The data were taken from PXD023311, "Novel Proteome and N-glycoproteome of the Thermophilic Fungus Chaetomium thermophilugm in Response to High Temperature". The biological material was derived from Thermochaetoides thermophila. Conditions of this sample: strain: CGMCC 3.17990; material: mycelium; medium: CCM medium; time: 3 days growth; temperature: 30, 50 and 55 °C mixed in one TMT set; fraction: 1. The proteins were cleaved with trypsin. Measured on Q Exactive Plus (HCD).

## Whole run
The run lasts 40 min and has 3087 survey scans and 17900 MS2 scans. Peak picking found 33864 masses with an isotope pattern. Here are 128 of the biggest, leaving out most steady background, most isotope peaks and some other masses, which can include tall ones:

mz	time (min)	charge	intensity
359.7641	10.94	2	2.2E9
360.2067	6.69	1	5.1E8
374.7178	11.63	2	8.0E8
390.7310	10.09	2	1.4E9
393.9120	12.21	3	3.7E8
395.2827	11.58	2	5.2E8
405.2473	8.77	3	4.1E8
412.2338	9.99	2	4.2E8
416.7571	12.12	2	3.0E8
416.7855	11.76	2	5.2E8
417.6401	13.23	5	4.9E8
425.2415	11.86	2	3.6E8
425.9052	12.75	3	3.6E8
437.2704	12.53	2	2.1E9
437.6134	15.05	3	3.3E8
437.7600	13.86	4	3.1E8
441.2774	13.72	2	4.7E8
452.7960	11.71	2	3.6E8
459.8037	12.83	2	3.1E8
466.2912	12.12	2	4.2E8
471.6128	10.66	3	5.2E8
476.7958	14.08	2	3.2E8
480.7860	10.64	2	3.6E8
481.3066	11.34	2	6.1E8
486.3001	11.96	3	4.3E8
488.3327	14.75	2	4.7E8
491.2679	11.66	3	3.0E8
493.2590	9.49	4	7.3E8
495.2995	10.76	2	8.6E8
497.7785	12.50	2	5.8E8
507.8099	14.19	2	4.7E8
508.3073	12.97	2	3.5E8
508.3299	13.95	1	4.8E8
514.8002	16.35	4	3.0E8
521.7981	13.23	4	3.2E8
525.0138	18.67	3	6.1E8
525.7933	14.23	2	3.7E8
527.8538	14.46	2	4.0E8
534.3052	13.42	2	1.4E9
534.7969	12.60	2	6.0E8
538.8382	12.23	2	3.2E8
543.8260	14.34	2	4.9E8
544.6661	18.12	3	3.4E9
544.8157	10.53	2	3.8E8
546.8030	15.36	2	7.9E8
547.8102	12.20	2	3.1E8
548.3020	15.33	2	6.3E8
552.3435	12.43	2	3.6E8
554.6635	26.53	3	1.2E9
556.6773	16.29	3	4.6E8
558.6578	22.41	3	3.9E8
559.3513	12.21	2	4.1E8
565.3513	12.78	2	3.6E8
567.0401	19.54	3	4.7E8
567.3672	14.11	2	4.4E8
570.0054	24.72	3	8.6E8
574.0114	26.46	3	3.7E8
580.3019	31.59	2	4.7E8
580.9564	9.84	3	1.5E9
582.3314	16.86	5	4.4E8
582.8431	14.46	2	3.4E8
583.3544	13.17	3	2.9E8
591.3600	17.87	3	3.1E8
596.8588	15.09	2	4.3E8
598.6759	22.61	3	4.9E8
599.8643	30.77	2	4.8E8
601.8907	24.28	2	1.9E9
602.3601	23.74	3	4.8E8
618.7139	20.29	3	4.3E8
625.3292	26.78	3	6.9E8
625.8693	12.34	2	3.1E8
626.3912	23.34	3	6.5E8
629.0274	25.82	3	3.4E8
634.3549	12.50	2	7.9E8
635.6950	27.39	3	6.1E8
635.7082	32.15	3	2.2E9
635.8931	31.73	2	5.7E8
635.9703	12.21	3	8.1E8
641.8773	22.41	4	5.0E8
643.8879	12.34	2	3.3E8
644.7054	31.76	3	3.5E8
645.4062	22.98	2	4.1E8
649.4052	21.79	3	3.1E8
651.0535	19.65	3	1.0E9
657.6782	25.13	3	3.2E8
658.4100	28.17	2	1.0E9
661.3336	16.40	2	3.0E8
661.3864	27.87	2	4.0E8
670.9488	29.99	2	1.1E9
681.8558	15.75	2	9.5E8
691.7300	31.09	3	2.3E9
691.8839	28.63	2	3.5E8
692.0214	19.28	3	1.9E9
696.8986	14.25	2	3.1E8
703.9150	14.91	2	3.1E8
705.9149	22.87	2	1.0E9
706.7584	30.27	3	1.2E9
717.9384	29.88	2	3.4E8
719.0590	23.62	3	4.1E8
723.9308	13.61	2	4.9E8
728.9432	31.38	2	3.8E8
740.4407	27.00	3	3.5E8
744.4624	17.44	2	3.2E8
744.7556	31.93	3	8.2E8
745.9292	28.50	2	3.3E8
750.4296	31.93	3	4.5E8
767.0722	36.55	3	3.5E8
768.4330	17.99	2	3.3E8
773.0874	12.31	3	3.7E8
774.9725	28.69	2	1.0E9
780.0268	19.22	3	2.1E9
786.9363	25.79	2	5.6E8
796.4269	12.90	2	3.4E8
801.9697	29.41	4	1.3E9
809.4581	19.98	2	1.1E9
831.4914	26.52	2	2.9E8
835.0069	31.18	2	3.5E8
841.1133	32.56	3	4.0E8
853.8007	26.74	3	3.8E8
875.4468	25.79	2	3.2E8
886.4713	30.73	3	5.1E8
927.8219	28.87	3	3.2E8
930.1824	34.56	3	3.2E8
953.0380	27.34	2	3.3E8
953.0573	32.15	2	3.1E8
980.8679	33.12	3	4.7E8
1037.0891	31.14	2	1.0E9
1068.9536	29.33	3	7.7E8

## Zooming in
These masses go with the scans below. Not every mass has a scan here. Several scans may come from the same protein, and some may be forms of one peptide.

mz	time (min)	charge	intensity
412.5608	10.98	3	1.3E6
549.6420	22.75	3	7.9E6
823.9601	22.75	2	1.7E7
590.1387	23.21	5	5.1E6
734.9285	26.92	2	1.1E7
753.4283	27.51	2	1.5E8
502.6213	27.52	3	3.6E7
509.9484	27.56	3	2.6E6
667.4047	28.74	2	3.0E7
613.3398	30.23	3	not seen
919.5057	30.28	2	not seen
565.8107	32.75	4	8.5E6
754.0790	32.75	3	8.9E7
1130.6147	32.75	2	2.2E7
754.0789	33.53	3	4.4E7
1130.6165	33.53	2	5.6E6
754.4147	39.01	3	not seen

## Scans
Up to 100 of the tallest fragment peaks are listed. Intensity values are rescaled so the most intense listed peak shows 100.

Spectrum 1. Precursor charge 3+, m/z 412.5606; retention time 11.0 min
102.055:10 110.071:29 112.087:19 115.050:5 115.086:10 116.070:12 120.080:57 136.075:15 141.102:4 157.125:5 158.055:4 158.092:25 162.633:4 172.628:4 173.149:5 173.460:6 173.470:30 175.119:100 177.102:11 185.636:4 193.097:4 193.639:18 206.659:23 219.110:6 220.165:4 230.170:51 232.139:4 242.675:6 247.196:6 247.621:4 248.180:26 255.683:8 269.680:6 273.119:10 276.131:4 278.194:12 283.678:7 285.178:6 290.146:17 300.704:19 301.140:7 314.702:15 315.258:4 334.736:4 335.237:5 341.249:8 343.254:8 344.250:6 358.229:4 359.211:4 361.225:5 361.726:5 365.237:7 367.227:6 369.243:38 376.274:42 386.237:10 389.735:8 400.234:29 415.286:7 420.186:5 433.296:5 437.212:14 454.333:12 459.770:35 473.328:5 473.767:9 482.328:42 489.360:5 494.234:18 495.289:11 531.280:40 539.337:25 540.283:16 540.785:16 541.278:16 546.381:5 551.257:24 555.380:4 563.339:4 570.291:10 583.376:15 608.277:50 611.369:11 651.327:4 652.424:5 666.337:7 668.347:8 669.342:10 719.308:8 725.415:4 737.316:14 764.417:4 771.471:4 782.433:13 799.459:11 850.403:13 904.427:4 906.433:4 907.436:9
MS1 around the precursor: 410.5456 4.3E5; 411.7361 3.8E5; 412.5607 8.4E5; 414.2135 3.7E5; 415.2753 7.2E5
Best candidate: [+229.1629]-RLEGGGFDR (very strong, 99%)
Peak labels:
175.119 y1
290.146 y2
437.212 y3
219.110 y3^2+
494.234 y4
247.621 y4^2+
551.257 y5
276.131 y5^2+
608.277 y6
737.316 y7
850.403 y8
193.639 b1^2+
314.702 b3^2+
799.459 b6
400.234 b6^2+
473.767 b7^2+
531.280 b8^2+
158.092 y1-NH3
273.119 y2-NH3
420.186 y3-NH3
719.308 y7-H2O
482.328 b2-NH3
611.369 b3-NH3
725.415 b5-NH3
782.433 b6-NH3
115.050 GG internal
102.055 imm(E)
112.087 imm(R-NH3)
120.080 imm(F)
230.170 whole tag

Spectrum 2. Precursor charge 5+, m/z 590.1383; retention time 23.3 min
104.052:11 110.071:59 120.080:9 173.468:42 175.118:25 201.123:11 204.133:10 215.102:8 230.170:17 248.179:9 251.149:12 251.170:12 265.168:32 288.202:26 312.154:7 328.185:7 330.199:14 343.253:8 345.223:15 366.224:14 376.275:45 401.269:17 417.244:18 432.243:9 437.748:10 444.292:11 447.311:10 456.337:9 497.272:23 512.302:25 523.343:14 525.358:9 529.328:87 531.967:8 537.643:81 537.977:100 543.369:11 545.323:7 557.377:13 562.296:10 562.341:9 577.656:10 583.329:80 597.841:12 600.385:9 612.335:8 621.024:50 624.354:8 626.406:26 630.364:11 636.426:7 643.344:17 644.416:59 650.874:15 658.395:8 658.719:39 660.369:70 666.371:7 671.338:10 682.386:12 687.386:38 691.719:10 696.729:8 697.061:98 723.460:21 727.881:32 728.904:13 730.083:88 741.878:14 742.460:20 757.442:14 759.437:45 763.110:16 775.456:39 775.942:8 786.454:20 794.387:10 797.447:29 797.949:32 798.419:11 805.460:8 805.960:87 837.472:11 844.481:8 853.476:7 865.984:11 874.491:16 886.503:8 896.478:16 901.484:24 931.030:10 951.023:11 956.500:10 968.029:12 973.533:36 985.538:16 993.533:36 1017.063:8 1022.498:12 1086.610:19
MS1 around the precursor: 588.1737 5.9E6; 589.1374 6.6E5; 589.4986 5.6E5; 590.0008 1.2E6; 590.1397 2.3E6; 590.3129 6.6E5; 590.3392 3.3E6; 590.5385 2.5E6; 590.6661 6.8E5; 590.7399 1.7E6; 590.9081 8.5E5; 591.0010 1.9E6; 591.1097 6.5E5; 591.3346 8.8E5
Best candidate: no reliable match

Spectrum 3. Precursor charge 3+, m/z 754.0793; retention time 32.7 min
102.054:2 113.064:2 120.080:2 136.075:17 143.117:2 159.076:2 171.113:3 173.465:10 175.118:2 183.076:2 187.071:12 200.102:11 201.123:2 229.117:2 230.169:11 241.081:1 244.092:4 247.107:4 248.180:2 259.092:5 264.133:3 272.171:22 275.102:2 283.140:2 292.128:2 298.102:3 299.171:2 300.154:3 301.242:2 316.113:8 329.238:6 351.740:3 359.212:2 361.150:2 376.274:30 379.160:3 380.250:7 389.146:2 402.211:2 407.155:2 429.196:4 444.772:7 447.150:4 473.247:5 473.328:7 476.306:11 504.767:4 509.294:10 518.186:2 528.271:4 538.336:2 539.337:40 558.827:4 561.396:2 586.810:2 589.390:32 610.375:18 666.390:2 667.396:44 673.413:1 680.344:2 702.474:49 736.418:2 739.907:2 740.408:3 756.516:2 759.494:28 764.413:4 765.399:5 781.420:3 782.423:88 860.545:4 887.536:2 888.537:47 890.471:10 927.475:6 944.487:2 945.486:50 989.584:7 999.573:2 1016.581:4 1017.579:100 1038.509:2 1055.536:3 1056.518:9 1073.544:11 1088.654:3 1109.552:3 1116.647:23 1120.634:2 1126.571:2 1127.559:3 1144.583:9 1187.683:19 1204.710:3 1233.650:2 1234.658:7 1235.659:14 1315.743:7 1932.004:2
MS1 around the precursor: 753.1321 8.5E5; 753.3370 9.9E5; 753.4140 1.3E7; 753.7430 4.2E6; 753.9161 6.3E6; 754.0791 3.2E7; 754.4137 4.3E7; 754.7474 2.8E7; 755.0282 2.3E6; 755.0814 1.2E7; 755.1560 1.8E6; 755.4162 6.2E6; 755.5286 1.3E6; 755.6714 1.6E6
Best candidate: [+229.1629]-VFILGEEVAQYN[+0.9840]GAYK[+229.1629] (very strong, 99%)
Peak labels:
376.274 y1
539.337 y2
610.375 y3
667.396 y4
782.423 y5
945.486 y6
473.247 y6^2+
1073.544 y7
1144.583 y8
1932.004 y15
329.238 b1
476.306 b2
589.390 b3
702.474 b4
759.494 b5
888.537 b6
1017.579 b7
1116.647 b8
1187.683 b9
1315.743 b10
765.399 y5-NH3
1056.518 y7-NH3
1127.559 y8-NH3
999.573 b7-H2O
301.242 a1
561.396 a3
860.545 a6
989.584 a7
1088.654 a8
143.117 LG-CO internal
159.076 GE-CO internal
171.113 LG internal
187.071 GE internal
200.102 AQ internal
201.123 EV-CO internal
229.117 EV internal
241.081 EE-H2O internal
244.092 N[+0.9840]GA internal
259.092 EE internal
264.133 QY-CO internal
292.128 QY internal
298.102 GEE-H2O internal
299.171 VAQ internal
300.154 LGE internal
316.113 GEE internal
407.155 QYN[+0.9840] internal
429.196 LGEE internal
102.054 imm(E)
120.080 imm(F)
136.075 imm(Y)
230.169 whole tag

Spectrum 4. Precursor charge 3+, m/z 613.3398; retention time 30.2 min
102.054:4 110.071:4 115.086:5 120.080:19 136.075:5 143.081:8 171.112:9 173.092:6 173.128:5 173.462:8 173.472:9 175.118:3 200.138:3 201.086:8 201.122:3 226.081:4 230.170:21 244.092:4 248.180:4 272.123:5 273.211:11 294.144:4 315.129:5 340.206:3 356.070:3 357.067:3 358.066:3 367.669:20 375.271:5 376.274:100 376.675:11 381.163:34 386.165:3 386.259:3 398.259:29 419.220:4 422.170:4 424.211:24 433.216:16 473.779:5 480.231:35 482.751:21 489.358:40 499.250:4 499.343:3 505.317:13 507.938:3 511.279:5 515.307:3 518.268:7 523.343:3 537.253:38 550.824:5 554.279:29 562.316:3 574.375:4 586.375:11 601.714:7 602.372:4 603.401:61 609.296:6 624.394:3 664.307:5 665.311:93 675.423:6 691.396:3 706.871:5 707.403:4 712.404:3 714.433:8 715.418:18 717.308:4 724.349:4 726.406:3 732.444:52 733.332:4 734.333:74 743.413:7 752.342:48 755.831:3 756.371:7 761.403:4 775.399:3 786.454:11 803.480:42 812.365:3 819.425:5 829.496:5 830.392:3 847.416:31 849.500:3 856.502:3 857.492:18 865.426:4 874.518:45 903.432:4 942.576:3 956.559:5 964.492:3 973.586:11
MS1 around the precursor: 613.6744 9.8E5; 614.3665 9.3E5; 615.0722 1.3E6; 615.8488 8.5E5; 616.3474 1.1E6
Best candidate: [+229.1629]-C[+47.9847]VGQSLVAAENLK[+229.1629] (strong, 90%)
Peak labels:
376.274 y1
489.358 y2
603.401 y3
732.444 y4
803.480 y5
874.518 y6
973.586 y7
381.163 b1
480.231 b2
537.253 b3
665.311 b4
752.342 b5
865.426 b6
964.492 b7
586.375 y3-NH3
714.433 y4-H2O
715.418 y4-NH3
786.454 y5-NH3
856.502 y6-H2O
857.492 y6-NH3
956.559 y7-NH3
734.333 b5-H2O
847.416 b6-H2O
724.349 a5
115.086 AA-CO internal
143.081 AA internal
171.112 VA internal
173.092 AE-CO internal
173.128 SL-CO internal
201.086 AE internal
201.122 SL internal
226.081 EN-H2O internal
244.092 EN internal
272.123 AAE internal
315.129 AEN internal
386.165 AAEN internal
102.054 imm(E)
230.170 whole tag

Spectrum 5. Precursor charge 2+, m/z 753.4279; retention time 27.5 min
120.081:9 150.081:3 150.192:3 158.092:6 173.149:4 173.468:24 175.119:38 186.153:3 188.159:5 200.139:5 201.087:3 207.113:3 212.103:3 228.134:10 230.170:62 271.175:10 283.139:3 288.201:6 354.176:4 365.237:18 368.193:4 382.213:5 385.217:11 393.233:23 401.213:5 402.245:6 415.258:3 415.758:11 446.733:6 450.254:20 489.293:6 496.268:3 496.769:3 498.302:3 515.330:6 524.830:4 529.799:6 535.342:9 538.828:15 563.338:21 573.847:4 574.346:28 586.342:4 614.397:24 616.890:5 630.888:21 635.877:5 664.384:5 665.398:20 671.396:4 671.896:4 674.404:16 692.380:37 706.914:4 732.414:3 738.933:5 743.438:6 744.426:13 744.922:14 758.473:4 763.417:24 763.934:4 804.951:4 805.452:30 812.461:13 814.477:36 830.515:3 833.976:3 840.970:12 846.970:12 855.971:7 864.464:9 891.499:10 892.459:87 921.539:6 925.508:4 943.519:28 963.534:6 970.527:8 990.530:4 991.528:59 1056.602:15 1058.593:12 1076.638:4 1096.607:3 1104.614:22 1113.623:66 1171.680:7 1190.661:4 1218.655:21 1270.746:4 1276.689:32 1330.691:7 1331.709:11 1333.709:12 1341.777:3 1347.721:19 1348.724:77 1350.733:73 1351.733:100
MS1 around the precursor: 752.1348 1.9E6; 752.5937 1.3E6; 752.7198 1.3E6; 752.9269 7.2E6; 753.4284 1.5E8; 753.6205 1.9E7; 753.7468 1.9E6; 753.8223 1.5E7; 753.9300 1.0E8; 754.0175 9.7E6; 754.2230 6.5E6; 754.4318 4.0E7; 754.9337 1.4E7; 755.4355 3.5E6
Best candidate: [+229.1629]-YGIEAEVINLR (very strong, 99%)
Peak labels:
175.119 y1
288.201 y2
402.245 y3
515.330 y4
614.397 y5
743.438 y6
814.477 y7
943.519 y8
1056.602 y9
1113.623 y10
393.233 b1
450.254 b2
563.338 b3
692.380 b4
763.417 b5
892.459 b6
991.528 b7
1104.614 b8
1218.655 b9
158.092 y1-NH3
271.175 y2-NH3
385.217 y3-NH3
498.302 y4-NH3
925.508 y8-H2O
1096.607 y10-NH3
365.237 a1
535.342 a3
664.384 a4
864.464 a6
963.534 a7
1190.661 a9
744.426 prec-H2O^2+
744.922 prec-NH3^2+
200.139 IN-CO internal
201.087 EA internal
228.134 IN internal
230.170 whole tag

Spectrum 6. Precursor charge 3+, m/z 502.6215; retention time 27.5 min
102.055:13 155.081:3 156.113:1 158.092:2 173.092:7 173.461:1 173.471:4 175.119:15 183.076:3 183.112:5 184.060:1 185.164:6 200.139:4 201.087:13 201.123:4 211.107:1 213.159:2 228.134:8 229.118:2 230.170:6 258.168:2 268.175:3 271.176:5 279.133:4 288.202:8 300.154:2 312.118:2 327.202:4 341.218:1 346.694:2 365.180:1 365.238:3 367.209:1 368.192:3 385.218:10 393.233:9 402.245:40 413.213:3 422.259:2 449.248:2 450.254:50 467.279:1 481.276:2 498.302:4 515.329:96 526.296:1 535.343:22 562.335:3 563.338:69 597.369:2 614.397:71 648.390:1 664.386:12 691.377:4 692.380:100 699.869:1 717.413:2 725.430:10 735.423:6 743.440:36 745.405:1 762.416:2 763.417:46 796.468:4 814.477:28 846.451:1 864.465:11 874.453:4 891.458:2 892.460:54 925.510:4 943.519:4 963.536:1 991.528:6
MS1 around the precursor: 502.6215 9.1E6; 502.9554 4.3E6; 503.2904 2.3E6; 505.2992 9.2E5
The same neutral mass as scan 5, in a different charge state and at about the same time. Shared peaks include that scan's y1, y2, y3, y4, y5, y6, y7 and y8.
Best candidate: [+229.1629]-YGIEAEVINLR (very strong, 99%)
Peak labels:
175.119 y1
288.202 y2
402.245 y3
515.329 y4
258.168 y4^2+
614.397 y5
743.440 y6
814.477 y7
943.519 y8
393.233 b1
450.254 b2
563.338 b3
692.380 b4
763.417 b5
892.460 b6
991.528 b7
158.092 y1-NH3
271.176 y2-NH3
385.218 y3-NH3
498.302 y4-NH3
597.369 y5-NH3
725.430 y6-H2O
796.468 y7-H2O
925.510 y8-H2O
745.405 b5-H2O
874.453 b6-H2O
365.238 a1
422.259 a2
535.343 a3
664.386 a4
735.423 a5
864.465 a6
963.536 a7
173.092 EA-CO internal
183.076 EA-H2O internal
185.164 VI-CO internal
200.139 IN-CO internal
201.087 EA internal
201.123 EV-CO internal
211.107 EV-H2O internal
213.159 VI internal
228.134 IN internal
229.118 EV internal
300.154 GIE internal
327.202 VIN internal
341.218 INL internal
102.055 imm(E)
230.170 whole tag

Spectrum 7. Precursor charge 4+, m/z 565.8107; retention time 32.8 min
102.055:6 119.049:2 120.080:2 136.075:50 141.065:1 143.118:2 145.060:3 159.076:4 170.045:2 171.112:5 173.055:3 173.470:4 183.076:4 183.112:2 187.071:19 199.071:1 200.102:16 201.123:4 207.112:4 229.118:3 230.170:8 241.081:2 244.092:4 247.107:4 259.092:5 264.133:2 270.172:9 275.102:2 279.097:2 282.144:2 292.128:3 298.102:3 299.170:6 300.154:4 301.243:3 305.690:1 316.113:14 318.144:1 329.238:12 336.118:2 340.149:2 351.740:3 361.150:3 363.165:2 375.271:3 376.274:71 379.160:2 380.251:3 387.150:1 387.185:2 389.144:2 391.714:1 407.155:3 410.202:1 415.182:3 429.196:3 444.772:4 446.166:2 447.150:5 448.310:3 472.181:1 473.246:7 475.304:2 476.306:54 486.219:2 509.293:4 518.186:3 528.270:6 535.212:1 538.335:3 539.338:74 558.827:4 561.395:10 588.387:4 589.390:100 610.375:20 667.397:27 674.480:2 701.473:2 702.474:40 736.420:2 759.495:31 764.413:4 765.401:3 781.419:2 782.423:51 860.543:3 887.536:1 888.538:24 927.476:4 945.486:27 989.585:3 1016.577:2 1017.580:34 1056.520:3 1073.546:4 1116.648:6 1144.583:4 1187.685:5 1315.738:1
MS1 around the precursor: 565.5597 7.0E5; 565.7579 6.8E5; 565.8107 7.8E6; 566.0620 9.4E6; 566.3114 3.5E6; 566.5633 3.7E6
The same neutral mass as scan 3, at another charge and at about the same time. Recurring here: that scan's y2, y3, y4, y5, y6, y6^2+, y7 and y8.
Best candidate: [+229.1629]-VFILGEEVAQYN[+0.9840]GAYK[+229.1629] (very strong, 99%)
Peak labels:
376.274 y1
539.338 y2
270.172 y2^2+
610.375 y3
305.690 y3^2+
667.397 y4
782.423 y5
391.714 y5^2+
945.486 y6
473.246 y6^2+
1073.546 y7
1144.583 y8
329.238 b1
476.306 b2
589.390 b3
702.474 b4
759.495 b5
888.538 b6
1017.580 b7
1116.648 b8
1187.685 b9
1315.738 b10
765.401 y5-NH3
1056.520 y7-NH3
301.243 a1
448.310 a2
561.395 a3
674.480 a4
860.543 a6
989.585 a7
143.118 LG-CO internal
145.060 N[+0.9840]G-CO internal
159.076 GE-CO internal
171.112 LG internal
173.055 N[+0.9840]G internal
187.071 GE internal
200.102 AQ internal
201.123 EV-CO internal
229.118 EV internal
241.081 EE-H2O internal
244.092 N[+0.9840]GA internal
259.092 EE internal
264.133 QY-CO internal
279.097 YN[+0.9840] internal
282.144 LGE-H2O internal
292.128 QY internal
298.102 GEE-H2O internal
299.170 VAQ internal
300.154 LGE internal
316.113 GEE internal
336.118 YN[+0.9840]G internal
363.165 AQY internal
407.155 QYN[+0.9840] internal
415.182 GEEV internal
429.196 LGEE internal
102.055 imm(E)
120.080 imm(F)
136.075 imm(Y)
230.170 whole tag

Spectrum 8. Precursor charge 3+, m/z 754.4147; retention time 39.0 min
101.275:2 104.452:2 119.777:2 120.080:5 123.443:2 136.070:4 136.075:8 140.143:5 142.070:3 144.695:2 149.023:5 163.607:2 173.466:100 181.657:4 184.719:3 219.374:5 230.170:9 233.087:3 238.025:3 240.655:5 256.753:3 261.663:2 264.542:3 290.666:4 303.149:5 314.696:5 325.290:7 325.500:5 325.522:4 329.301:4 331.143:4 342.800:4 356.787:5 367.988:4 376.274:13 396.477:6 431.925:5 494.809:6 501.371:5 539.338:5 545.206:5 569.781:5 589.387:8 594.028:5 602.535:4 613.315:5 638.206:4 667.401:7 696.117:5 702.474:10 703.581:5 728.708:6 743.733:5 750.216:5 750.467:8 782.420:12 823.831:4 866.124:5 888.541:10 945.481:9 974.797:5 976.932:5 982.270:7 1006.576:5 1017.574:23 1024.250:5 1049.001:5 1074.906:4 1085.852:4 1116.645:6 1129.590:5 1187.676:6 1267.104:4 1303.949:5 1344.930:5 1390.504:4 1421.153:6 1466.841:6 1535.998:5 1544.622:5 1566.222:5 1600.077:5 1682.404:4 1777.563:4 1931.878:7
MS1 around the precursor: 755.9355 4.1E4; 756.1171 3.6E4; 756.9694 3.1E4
Best candidate: [+229.1629]-VFILGEEVAQYN[+0.9840]GAYK[+229.1629] as its M+1 isotope (strong, 90%)
Peak labels:
376.274 y1
539.338 y2
667.401 y4
782.420 y5
945.481 y6
589.387 b3
702.474 b4
888.541 b6
1017.574 b7
1116.645 b8
1187.676 b9
261.663 y2-NH3^2+
120.080 imm(F)
136.075 imm(Y)
230.170 whole tag

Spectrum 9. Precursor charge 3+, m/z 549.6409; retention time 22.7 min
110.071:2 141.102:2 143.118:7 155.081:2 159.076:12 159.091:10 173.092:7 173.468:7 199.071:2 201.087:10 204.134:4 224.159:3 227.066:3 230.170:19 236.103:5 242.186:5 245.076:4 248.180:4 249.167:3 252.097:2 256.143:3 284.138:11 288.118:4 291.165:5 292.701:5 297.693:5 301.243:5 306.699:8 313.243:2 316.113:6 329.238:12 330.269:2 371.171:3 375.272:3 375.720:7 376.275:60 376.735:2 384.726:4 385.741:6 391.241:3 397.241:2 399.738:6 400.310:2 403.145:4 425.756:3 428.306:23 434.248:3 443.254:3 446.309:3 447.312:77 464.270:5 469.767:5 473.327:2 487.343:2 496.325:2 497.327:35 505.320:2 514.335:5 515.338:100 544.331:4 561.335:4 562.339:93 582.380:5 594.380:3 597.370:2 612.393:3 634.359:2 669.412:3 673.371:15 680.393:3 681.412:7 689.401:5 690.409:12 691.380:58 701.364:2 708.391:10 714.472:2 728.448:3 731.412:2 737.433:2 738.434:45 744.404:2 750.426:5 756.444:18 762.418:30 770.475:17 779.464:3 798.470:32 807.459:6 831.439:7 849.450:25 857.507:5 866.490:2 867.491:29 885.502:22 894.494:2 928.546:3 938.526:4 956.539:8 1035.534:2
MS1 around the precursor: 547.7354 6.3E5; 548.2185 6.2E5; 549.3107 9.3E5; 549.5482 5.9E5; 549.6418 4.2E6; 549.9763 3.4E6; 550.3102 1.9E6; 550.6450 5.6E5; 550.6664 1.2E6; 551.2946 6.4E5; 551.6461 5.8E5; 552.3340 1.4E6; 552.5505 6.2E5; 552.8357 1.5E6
Best candidate: [+229.1629]-VVSPWSAEDAK[+229.1629] (very strong, 99%)
Peak labels:
376.275 y1
447.312 y2
224.159 y2^2+
562.339 y3
691.380 y4
762.418 y5
849.450 y6
1035.534 y7
329.238 b1
428.306 b2
515.338 b3
612.393 b4
798.470 b5
885.502 b6
956.539 b7
544.331 y3-H2O
673.371 y4-H2O
744.404 y5-H2O
831.439 y6-H2O
497.327 b3-H2O
594.380 b4-H2O
867.491 b6-H2O
938.526 b7-H2O
301.243 a1
400.310 a2
487.343 a3
770.475 a5
857.507 a6
928.546 a7
159.076 SA internal
173.092 AE-CO internal
201.087 AE internal
227.066 ED-H2O internal
245.076 ED internal
256.143 PW-CO internal
284.138 PW internal
288.118 SAE internal
316.113 AED internal
371.171 SPW internal
403.145 SAED internal
159.091 imm(W)
230.170 whole tag

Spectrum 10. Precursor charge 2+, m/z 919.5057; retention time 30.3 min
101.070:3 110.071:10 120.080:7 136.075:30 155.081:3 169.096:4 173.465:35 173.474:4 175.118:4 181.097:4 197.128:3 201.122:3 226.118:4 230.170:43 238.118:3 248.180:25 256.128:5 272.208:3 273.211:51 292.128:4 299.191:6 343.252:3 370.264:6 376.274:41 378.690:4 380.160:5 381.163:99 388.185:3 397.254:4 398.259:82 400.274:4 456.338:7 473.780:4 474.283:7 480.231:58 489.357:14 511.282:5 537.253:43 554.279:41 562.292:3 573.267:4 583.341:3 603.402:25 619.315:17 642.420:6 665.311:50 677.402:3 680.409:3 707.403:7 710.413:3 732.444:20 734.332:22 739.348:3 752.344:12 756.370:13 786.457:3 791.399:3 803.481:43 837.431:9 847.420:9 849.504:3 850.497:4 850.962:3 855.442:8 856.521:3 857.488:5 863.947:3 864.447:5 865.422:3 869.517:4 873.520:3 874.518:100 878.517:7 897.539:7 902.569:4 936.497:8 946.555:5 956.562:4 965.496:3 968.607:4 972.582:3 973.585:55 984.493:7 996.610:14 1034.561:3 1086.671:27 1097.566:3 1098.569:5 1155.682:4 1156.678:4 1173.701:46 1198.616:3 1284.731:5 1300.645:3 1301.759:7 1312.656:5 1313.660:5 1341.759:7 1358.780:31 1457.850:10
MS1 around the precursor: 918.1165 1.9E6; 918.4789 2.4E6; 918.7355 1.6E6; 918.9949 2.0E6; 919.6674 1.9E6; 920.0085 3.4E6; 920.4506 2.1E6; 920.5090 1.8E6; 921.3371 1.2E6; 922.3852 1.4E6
The same neutral mass as scan 4, in a different charge state and at about the same time. Recurring here: scan 4's b6, y1, y2, y3, y4, y5, y6 and y7.
Best candidate: [+229.1629]-C[+47.9847]VGQSLVAAENLK[+229.1629] (strong, 90%)
Peak labels:
376.274 y1
489.357 y2
603.402 y3
732.444 y4
803.481 y5
874.518 y6
973.585 y7
1086.671 y8
1173.701 y9
1301.759 y10
1358.780 y11
1457.850 y12
381.163 b1
480.231 b2
537.253 b3
665.311 b4
752.344 b5
865.422 b6
786.457 y5-NH3
857.488 y6-NH3
956.562 y7-NH3
1155.682 y9-H2O
1156.678 y9-NH3
1284.731 y10-NH3
1341.759 y11-NH3
734.332 b5-H2O
847.420 b6-H2O
837.431 a6
201.122 SL internal
101.070 imm(Q)
230.170 whole tag

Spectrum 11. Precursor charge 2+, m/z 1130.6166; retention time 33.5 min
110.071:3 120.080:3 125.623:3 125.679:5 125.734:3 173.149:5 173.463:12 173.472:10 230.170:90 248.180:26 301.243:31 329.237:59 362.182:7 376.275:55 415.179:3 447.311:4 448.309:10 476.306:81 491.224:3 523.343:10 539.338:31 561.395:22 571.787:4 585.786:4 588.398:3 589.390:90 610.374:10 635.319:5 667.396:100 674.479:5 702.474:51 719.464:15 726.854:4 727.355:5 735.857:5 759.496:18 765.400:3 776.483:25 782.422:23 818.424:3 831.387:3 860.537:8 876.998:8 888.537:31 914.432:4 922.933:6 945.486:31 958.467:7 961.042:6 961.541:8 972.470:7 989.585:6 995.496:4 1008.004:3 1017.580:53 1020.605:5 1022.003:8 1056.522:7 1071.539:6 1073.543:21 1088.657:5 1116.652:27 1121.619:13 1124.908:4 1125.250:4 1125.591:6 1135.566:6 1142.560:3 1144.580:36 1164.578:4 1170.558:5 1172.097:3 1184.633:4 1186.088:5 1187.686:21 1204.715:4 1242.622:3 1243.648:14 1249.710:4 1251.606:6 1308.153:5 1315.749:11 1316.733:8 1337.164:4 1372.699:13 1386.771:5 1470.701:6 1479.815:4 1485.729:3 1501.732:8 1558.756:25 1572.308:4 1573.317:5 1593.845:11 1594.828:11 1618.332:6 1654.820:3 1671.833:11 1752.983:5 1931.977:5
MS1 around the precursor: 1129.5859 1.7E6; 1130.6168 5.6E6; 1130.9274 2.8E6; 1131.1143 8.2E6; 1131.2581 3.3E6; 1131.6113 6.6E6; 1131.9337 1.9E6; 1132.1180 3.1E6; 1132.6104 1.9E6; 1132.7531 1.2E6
The same neutral mass as scan 3, at another charge. The peaks in common include scan 3's y2, y3, y4, y5, y6, y7, y8 and y15.
Best candidate: [+229.1629]-VFILGEEVAQYN[+0.9840]GAYK[+229.1629] (very strong, 99%)
Peak labels:
376.275 y1
539.338 y2
610.374 y3
667.396 y4
782.422 y5
945.486 y6
1073.543 y7
1144.580 y8
1243.648 y9
1372.699 y10
1501.732 y11
1558.756 y12
1671.833 y13
1931.977 y15
329.237 b1
476.306 b2
589.390 b3
702.474 b4
759.496 b5
888.537 b6
1017.580 b7
1116.652 b8
1187.686 b9
1315.749 b10
1593.845 b12
765.400 y5-NH3
1056.522 y7-NH3
1654.820 y13-NH3
301.243 a1
448.309 a2
561.395 a3
674.479 a4
860.537 a6
989.585 a7
1088.657 a8
1121.619 prec-H2O^2+
415.179 GEEV internal
120.080 imm(F)
230.170 whole tag

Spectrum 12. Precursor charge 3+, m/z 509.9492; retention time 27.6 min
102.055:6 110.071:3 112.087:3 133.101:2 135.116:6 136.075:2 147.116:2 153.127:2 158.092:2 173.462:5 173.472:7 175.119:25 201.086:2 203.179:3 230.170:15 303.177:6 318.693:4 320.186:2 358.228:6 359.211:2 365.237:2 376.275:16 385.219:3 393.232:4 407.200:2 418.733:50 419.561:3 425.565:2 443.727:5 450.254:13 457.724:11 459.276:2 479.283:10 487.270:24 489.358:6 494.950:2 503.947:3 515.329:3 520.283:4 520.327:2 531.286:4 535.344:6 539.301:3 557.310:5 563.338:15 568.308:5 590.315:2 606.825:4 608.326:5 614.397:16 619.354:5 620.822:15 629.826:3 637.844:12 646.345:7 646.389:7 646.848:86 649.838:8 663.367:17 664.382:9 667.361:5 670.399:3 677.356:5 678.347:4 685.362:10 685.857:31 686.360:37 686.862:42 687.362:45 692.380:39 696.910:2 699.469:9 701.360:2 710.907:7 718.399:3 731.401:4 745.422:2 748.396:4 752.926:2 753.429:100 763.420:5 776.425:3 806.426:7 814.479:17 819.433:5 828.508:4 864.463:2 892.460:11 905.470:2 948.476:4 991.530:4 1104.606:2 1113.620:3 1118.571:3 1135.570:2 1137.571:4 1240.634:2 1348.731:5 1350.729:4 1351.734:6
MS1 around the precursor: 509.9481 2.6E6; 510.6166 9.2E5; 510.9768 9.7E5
Best candidate: no peptide assigned

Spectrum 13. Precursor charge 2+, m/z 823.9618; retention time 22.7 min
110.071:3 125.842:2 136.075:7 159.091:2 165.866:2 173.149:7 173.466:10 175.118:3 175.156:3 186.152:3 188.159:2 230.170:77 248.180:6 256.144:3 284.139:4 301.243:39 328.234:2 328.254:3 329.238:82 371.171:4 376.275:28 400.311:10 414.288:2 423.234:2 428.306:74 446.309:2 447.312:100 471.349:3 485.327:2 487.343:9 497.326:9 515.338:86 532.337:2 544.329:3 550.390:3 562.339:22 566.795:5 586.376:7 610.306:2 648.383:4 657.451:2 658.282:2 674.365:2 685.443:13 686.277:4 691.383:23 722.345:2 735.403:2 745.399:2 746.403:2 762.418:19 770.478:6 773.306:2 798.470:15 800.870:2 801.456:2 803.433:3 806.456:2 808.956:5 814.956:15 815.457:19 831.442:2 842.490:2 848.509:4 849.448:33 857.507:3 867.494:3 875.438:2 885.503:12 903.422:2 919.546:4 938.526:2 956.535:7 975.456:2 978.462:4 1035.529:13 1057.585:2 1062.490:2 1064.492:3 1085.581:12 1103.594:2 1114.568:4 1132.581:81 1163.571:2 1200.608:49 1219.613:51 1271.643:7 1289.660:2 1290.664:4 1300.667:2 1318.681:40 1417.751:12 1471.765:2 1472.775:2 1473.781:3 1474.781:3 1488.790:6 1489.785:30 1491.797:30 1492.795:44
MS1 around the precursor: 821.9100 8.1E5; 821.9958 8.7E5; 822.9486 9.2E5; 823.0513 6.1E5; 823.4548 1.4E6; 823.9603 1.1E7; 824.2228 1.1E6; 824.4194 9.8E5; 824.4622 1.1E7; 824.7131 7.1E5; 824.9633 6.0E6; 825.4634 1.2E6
The same neutral mass as scan 9, in a different charge state and at about the same time. Recurring here: scan 9's b7, y1, y2, y3, y4, y5, y6 and y7.
Best candidate: [+229.1629]-VVSPWSAEDAK[+229.1629] (very strong, 99%)
Peak labels:
376.275 y1
447.312 y2
562.339 y3
691.383 y4
762.418 y5
849.448 y6
1035.529 y7
1132.581 y8
566.795 y8^2+
1219.613 y9
610.306 y9^2+
1318.681 y10
329.238 b1
428.306 b2
515.338 b3
798.470 b5
885.503 b6
956.535 b7
1085.581 b8
1200.608 b9
1271.643 b10
544.329 y3-H2O
831.442 y6-H2O
1114.568 y8-H2O
1300.667 y10-H2O
497.326 b3-H2O
867.494 b6-H2O
938.526 b7-H2O
301.243 a1
400.311 a2
487.343 a3
770.478 a5
857.507 a6
1057.585 a8
814.956 prec-H2O^2+
256.144 PW-CO internal
284.139 PW internal
371.171 SPW internal
686.277 PWSAED internal
159.091 imm(W)
230.170 whole tag
815.457 prec-H2O^2+ M+1

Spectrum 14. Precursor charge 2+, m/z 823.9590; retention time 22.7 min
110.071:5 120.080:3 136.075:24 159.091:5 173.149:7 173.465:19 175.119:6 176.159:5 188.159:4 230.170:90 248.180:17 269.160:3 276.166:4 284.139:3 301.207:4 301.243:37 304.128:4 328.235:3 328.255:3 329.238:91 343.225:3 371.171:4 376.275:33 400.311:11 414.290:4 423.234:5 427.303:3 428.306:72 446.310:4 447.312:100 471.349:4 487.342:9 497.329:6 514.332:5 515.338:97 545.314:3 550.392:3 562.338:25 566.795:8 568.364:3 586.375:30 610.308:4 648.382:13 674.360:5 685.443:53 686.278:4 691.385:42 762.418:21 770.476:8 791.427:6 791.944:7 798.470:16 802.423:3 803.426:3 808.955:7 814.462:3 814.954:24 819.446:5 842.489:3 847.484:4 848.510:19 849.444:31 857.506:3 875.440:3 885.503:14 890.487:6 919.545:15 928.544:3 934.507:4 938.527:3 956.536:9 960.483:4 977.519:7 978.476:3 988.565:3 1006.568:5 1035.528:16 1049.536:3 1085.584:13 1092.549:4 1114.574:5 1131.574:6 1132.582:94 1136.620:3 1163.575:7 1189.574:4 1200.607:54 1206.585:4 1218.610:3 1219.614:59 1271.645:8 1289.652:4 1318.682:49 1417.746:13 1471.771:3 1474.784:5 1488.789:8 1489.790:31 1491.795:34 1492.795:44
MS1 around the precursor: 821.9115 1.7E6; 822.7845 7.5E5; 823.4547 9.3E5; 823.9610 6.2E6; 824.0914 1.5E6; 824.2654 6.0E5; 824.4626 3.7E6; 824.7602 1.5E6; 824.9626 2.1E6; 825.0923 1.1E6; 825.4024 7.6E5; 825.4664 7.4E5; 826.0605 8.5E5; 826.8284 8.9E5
The same neutral mass as scan 9, in a different charge state and at about the same time. Shared peaks include that scan's b7, y1, y2, y3, y4, y5, y6 and y7.
Best candidate: [+229.1629]-VVSPWSAEDAK[+229.1629] (very strong, 99%)
Peak labels:
376.275 y1
447.312 y2
562.338 y3
691.385 y4
762.418 y5
849.444 y6
1035.528 y7
1132.582 y8
566.795 y8^2+
1219.614 y9
610.308 y9^2+
1318.682 y10
329.238 b1
428.306 b2
515.338 b3
798.470 b5
885.503 b6
956.536 b7
1085.584 b8
1200.607 b9
1271.645 b10
545.314 y3-NH3
674.360 y4-NH3
1114.574 y8-H2O
497.329 b3-H2O
938.527 b7-H2O
301.243 a1
400.311 a2
487.342 a3
770.476 a5
857.506 a6
928.544 a7
814.954 prec-H2O^2+
284.139 PW internal
371.171 SPW internal
686.278 PWSAED internal
159.091 imm(W)
230.170 whole tag

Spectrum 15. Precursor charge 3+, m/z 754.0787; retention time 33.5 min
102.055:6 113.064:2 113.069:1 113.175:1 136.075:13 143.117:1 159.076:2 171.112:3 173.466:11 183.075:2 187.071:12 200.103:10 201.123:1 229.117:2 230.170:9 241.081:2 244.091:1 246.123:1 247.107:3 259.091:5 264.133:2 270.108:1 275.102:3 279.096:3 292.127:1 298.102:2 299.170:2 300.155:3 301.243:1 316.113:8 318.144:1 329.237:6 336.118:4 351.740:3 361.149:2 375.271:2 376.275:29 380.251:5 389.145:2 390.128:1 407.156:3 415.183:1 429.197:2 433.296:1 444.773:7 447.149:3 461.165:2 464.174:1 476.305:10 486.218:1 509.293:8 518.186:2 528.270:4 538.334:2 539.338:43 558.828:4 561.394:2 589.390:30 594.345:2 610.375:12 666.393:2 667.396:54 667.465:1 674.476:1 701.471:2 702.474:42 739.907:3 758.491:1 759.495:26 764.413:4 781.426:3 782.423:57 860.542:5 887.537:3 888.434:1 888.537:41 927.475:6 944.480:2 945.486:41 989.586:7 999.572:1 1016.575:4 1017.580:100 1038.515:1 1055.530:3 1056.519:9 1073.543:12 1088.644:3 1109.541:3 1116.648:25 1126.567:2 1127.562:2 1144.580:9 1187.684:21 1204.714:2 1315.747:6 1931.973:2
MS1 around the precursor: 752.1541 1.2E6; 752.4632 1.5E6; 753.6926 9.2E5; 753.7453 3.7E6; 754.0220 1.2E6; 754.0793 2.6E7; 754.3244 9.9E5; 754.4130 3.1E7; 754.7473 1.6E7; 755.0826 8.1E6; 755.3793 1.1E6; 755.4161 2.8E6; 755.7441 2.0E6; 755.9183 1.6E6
The same neutral mass as scan 7, at another charge. Recurring here: that scan's y1, y2, y3, y4, y5, y6, y7 and y8.
Best candidate: [+229.1629]-VFILGEEVAQYN[+0.9840]GAYK[+229.1629] (very strong, 99%)
Peak labels:
376.275 y1
539.338 y2
610.375 y3
667.396 y4
782.423 y5
945.486 y6
1073.543 y7
1144.580 y8
329.237 b1
476.305 b2
589.390 b3
702.474 b4
759.495 b5
888.537 b6
1017.580 b7
1116.648 b8
1187.684 b9
1315.747 b10
1056.519 y7-NH3
1127.562 y8-NH3
999.572 b7-H2O
301.243 a1
561.394 a3
674.476 a4
860.542 a6
989.586 a7
143.117 LG-CO internal
159.076 GE-CO internal
171.112 LG internal
187.071 GE internal
200.103 AQ internal
201.123 EV-CO internal
229.117 EV internal
241.081 EE-H2O internal
244.091 N[+0.9840]GA internal
259.091 EE internal
264.133 QY-CO internal
279.096 YN[+0.9840] internal
292.127 QY internal
298.102 GEE-H2O internal
299.170 VAQ internal
300.155 LGE internal
316.113 GEE internal
336.118 YN[+0.9840]G internal
407.156 QYN[+0.9840] internal
415.183 GEEV internal
429.197 LGEE internal
464.174 QYN[+0.9840]G internal
102.055 imm(E)
136.075 imm(Y)
230.170 whole tag

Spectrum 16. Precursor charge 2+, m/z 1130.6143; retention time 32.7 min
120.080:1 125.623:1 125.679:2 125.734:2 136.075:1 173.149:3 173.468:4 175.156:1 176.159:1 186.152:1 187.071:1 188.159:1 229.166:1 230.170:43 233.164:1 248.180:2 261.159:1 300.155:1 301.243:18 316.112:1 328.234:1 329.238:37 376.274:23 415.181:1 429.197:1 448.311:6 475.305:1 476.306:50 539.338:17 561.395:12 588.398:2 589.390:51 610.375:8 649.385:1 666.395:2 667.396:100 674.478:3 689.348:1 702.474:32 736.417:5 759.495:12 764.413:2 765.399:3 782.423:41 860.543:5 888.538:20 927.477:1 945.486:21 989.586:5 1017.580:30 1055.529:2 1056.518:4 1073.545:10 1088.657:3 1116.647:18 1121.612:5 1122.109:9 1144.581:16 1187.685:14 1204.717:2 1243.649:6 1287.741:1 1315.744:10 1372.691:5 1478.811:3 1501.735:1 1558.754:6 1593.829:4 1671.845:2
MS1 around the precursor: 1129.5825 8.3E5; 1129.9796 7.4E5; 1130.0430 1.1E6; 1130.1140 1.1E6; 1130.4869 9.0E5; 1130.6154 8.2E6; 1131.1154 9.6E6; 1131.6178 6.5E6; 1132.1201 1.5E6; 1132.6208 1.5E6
Same neutral mass as scan 15, in a different charge state. The peaks in common include that scan's y1, y2, y3, y4, y5, y6, y7 and y8.
Best candidate: [+229.1629]-VFILGEEVAQYN[+0.9840]GAYK[+229.1629] (very strong, 99%)
Peak labels:
376.274 y1
539.338 y2
610.375 y3
667.396 y4
782.423 y5
945.486 y6
1073.545 y7
1144.581 y8
1243.649 y9
1372.691 y10
1501.735 y11
1558.754 y12
1671.845 y13
329.238 b1
476.306 b2
589.390 b3
702.474 b4
759.495 b5
888.538 b6
1017.580 b7
1116.647 b8
1187.685 b9
1315.744 b10
1478.811 b11
1593.829 b12
649.385 y4-H2O
765.399 y5-NH3
1056.518 y7-NH3
301.243 a1
448.311 a2
561.395 a3
674.478 a4
860.543 a6
989.586 a7
1088.657 a8
1287.741 a10
1121.612 prec-H2O^2+
1122.109 prec-NH3^2+
187.071 GE internal
233.164 FI-CO internal
261.159 FI internal
300.155 LGE internal
316.112 GEE internal
415.181 GEEV internal
429.197 LGEE internal
120.080 imm(F)
136.075 imm(Y)
230.170 whole tag

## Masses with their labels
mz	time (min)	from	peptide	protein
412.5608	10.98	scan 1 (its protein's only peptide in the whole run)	[+229.1629]-RLEGGGFDR	Phosphatidate cytidylyltransferase, mitochondrial (G0S7K5) (rests on one peptide)
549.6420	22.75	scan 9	[+229.1629]-VVSPWSAEDAK[+229.1629]	CTHT_0006350
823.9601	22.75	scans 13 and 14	[+229.1629]-VVSPWSAEDAK[+229.1629]	CTHT_0006350
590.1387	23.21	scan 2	not assigned	-
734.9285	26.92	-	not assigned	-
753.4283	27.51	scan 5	[+229.1629]-YGIEAEVINLR	CTHT_0006350
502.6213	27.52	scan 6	[+229.1629]-YGIEAEVINLR	CTHT_0006350
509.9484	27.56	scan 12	not assigned	-
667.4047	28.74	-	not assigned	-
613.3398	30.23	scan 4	[+229.1629]-C[+47.9847]VGQSLVAAENLK[+229.1629]	CTHT_0006350
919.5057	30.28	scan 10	[+229.1629]-C[+47.9847]VGQSLVAAENLK[+229.1629]	CTHT_0006350
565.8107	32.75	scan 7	[+229.1629]-VFILGEEVAQYN[+0.9840]GAYK[+229.1629]	CTHT_0006350
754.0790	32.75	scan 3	[+229.1629]-VFILGEEVAQYN[+0.9840]GAYK[+229.1629]	CTHT_0006350
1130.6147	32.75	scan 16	[+229.1629]-VFILGEEVAQYN[+0.9840]GAYK[+229.1629]	CTHT_0006350
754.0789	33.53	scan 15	[+229.1629]-VFILGEEVAQYN[+0.9840]GAYK[+229.1629]	CTHT_0006350
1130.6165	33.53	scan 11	[+229.1629]-VFILGEEVAQYN[+0.9840]GAYK[+229.1629]	CTHT_0006350
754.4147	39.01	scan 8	[+229.1629]-VFILGEEVAQYN[+0.9840]GAYK[+229.1629] as its M+1 isotope	CTHT_0006350

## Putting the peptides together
- Scans 3, 4, 5, 6, 7, 8, 9, 10, 11, 13, 14, 15 and 16: 4 peptides of Pyruvate dehydrogenase E1 component subunit beta, mitochondrial (CTHT_0006350, G0RYE0, Chaetomium thermophilum). These scans cover residues 76-91, 197-207, 268-280 and 283-293 of its 382 residues.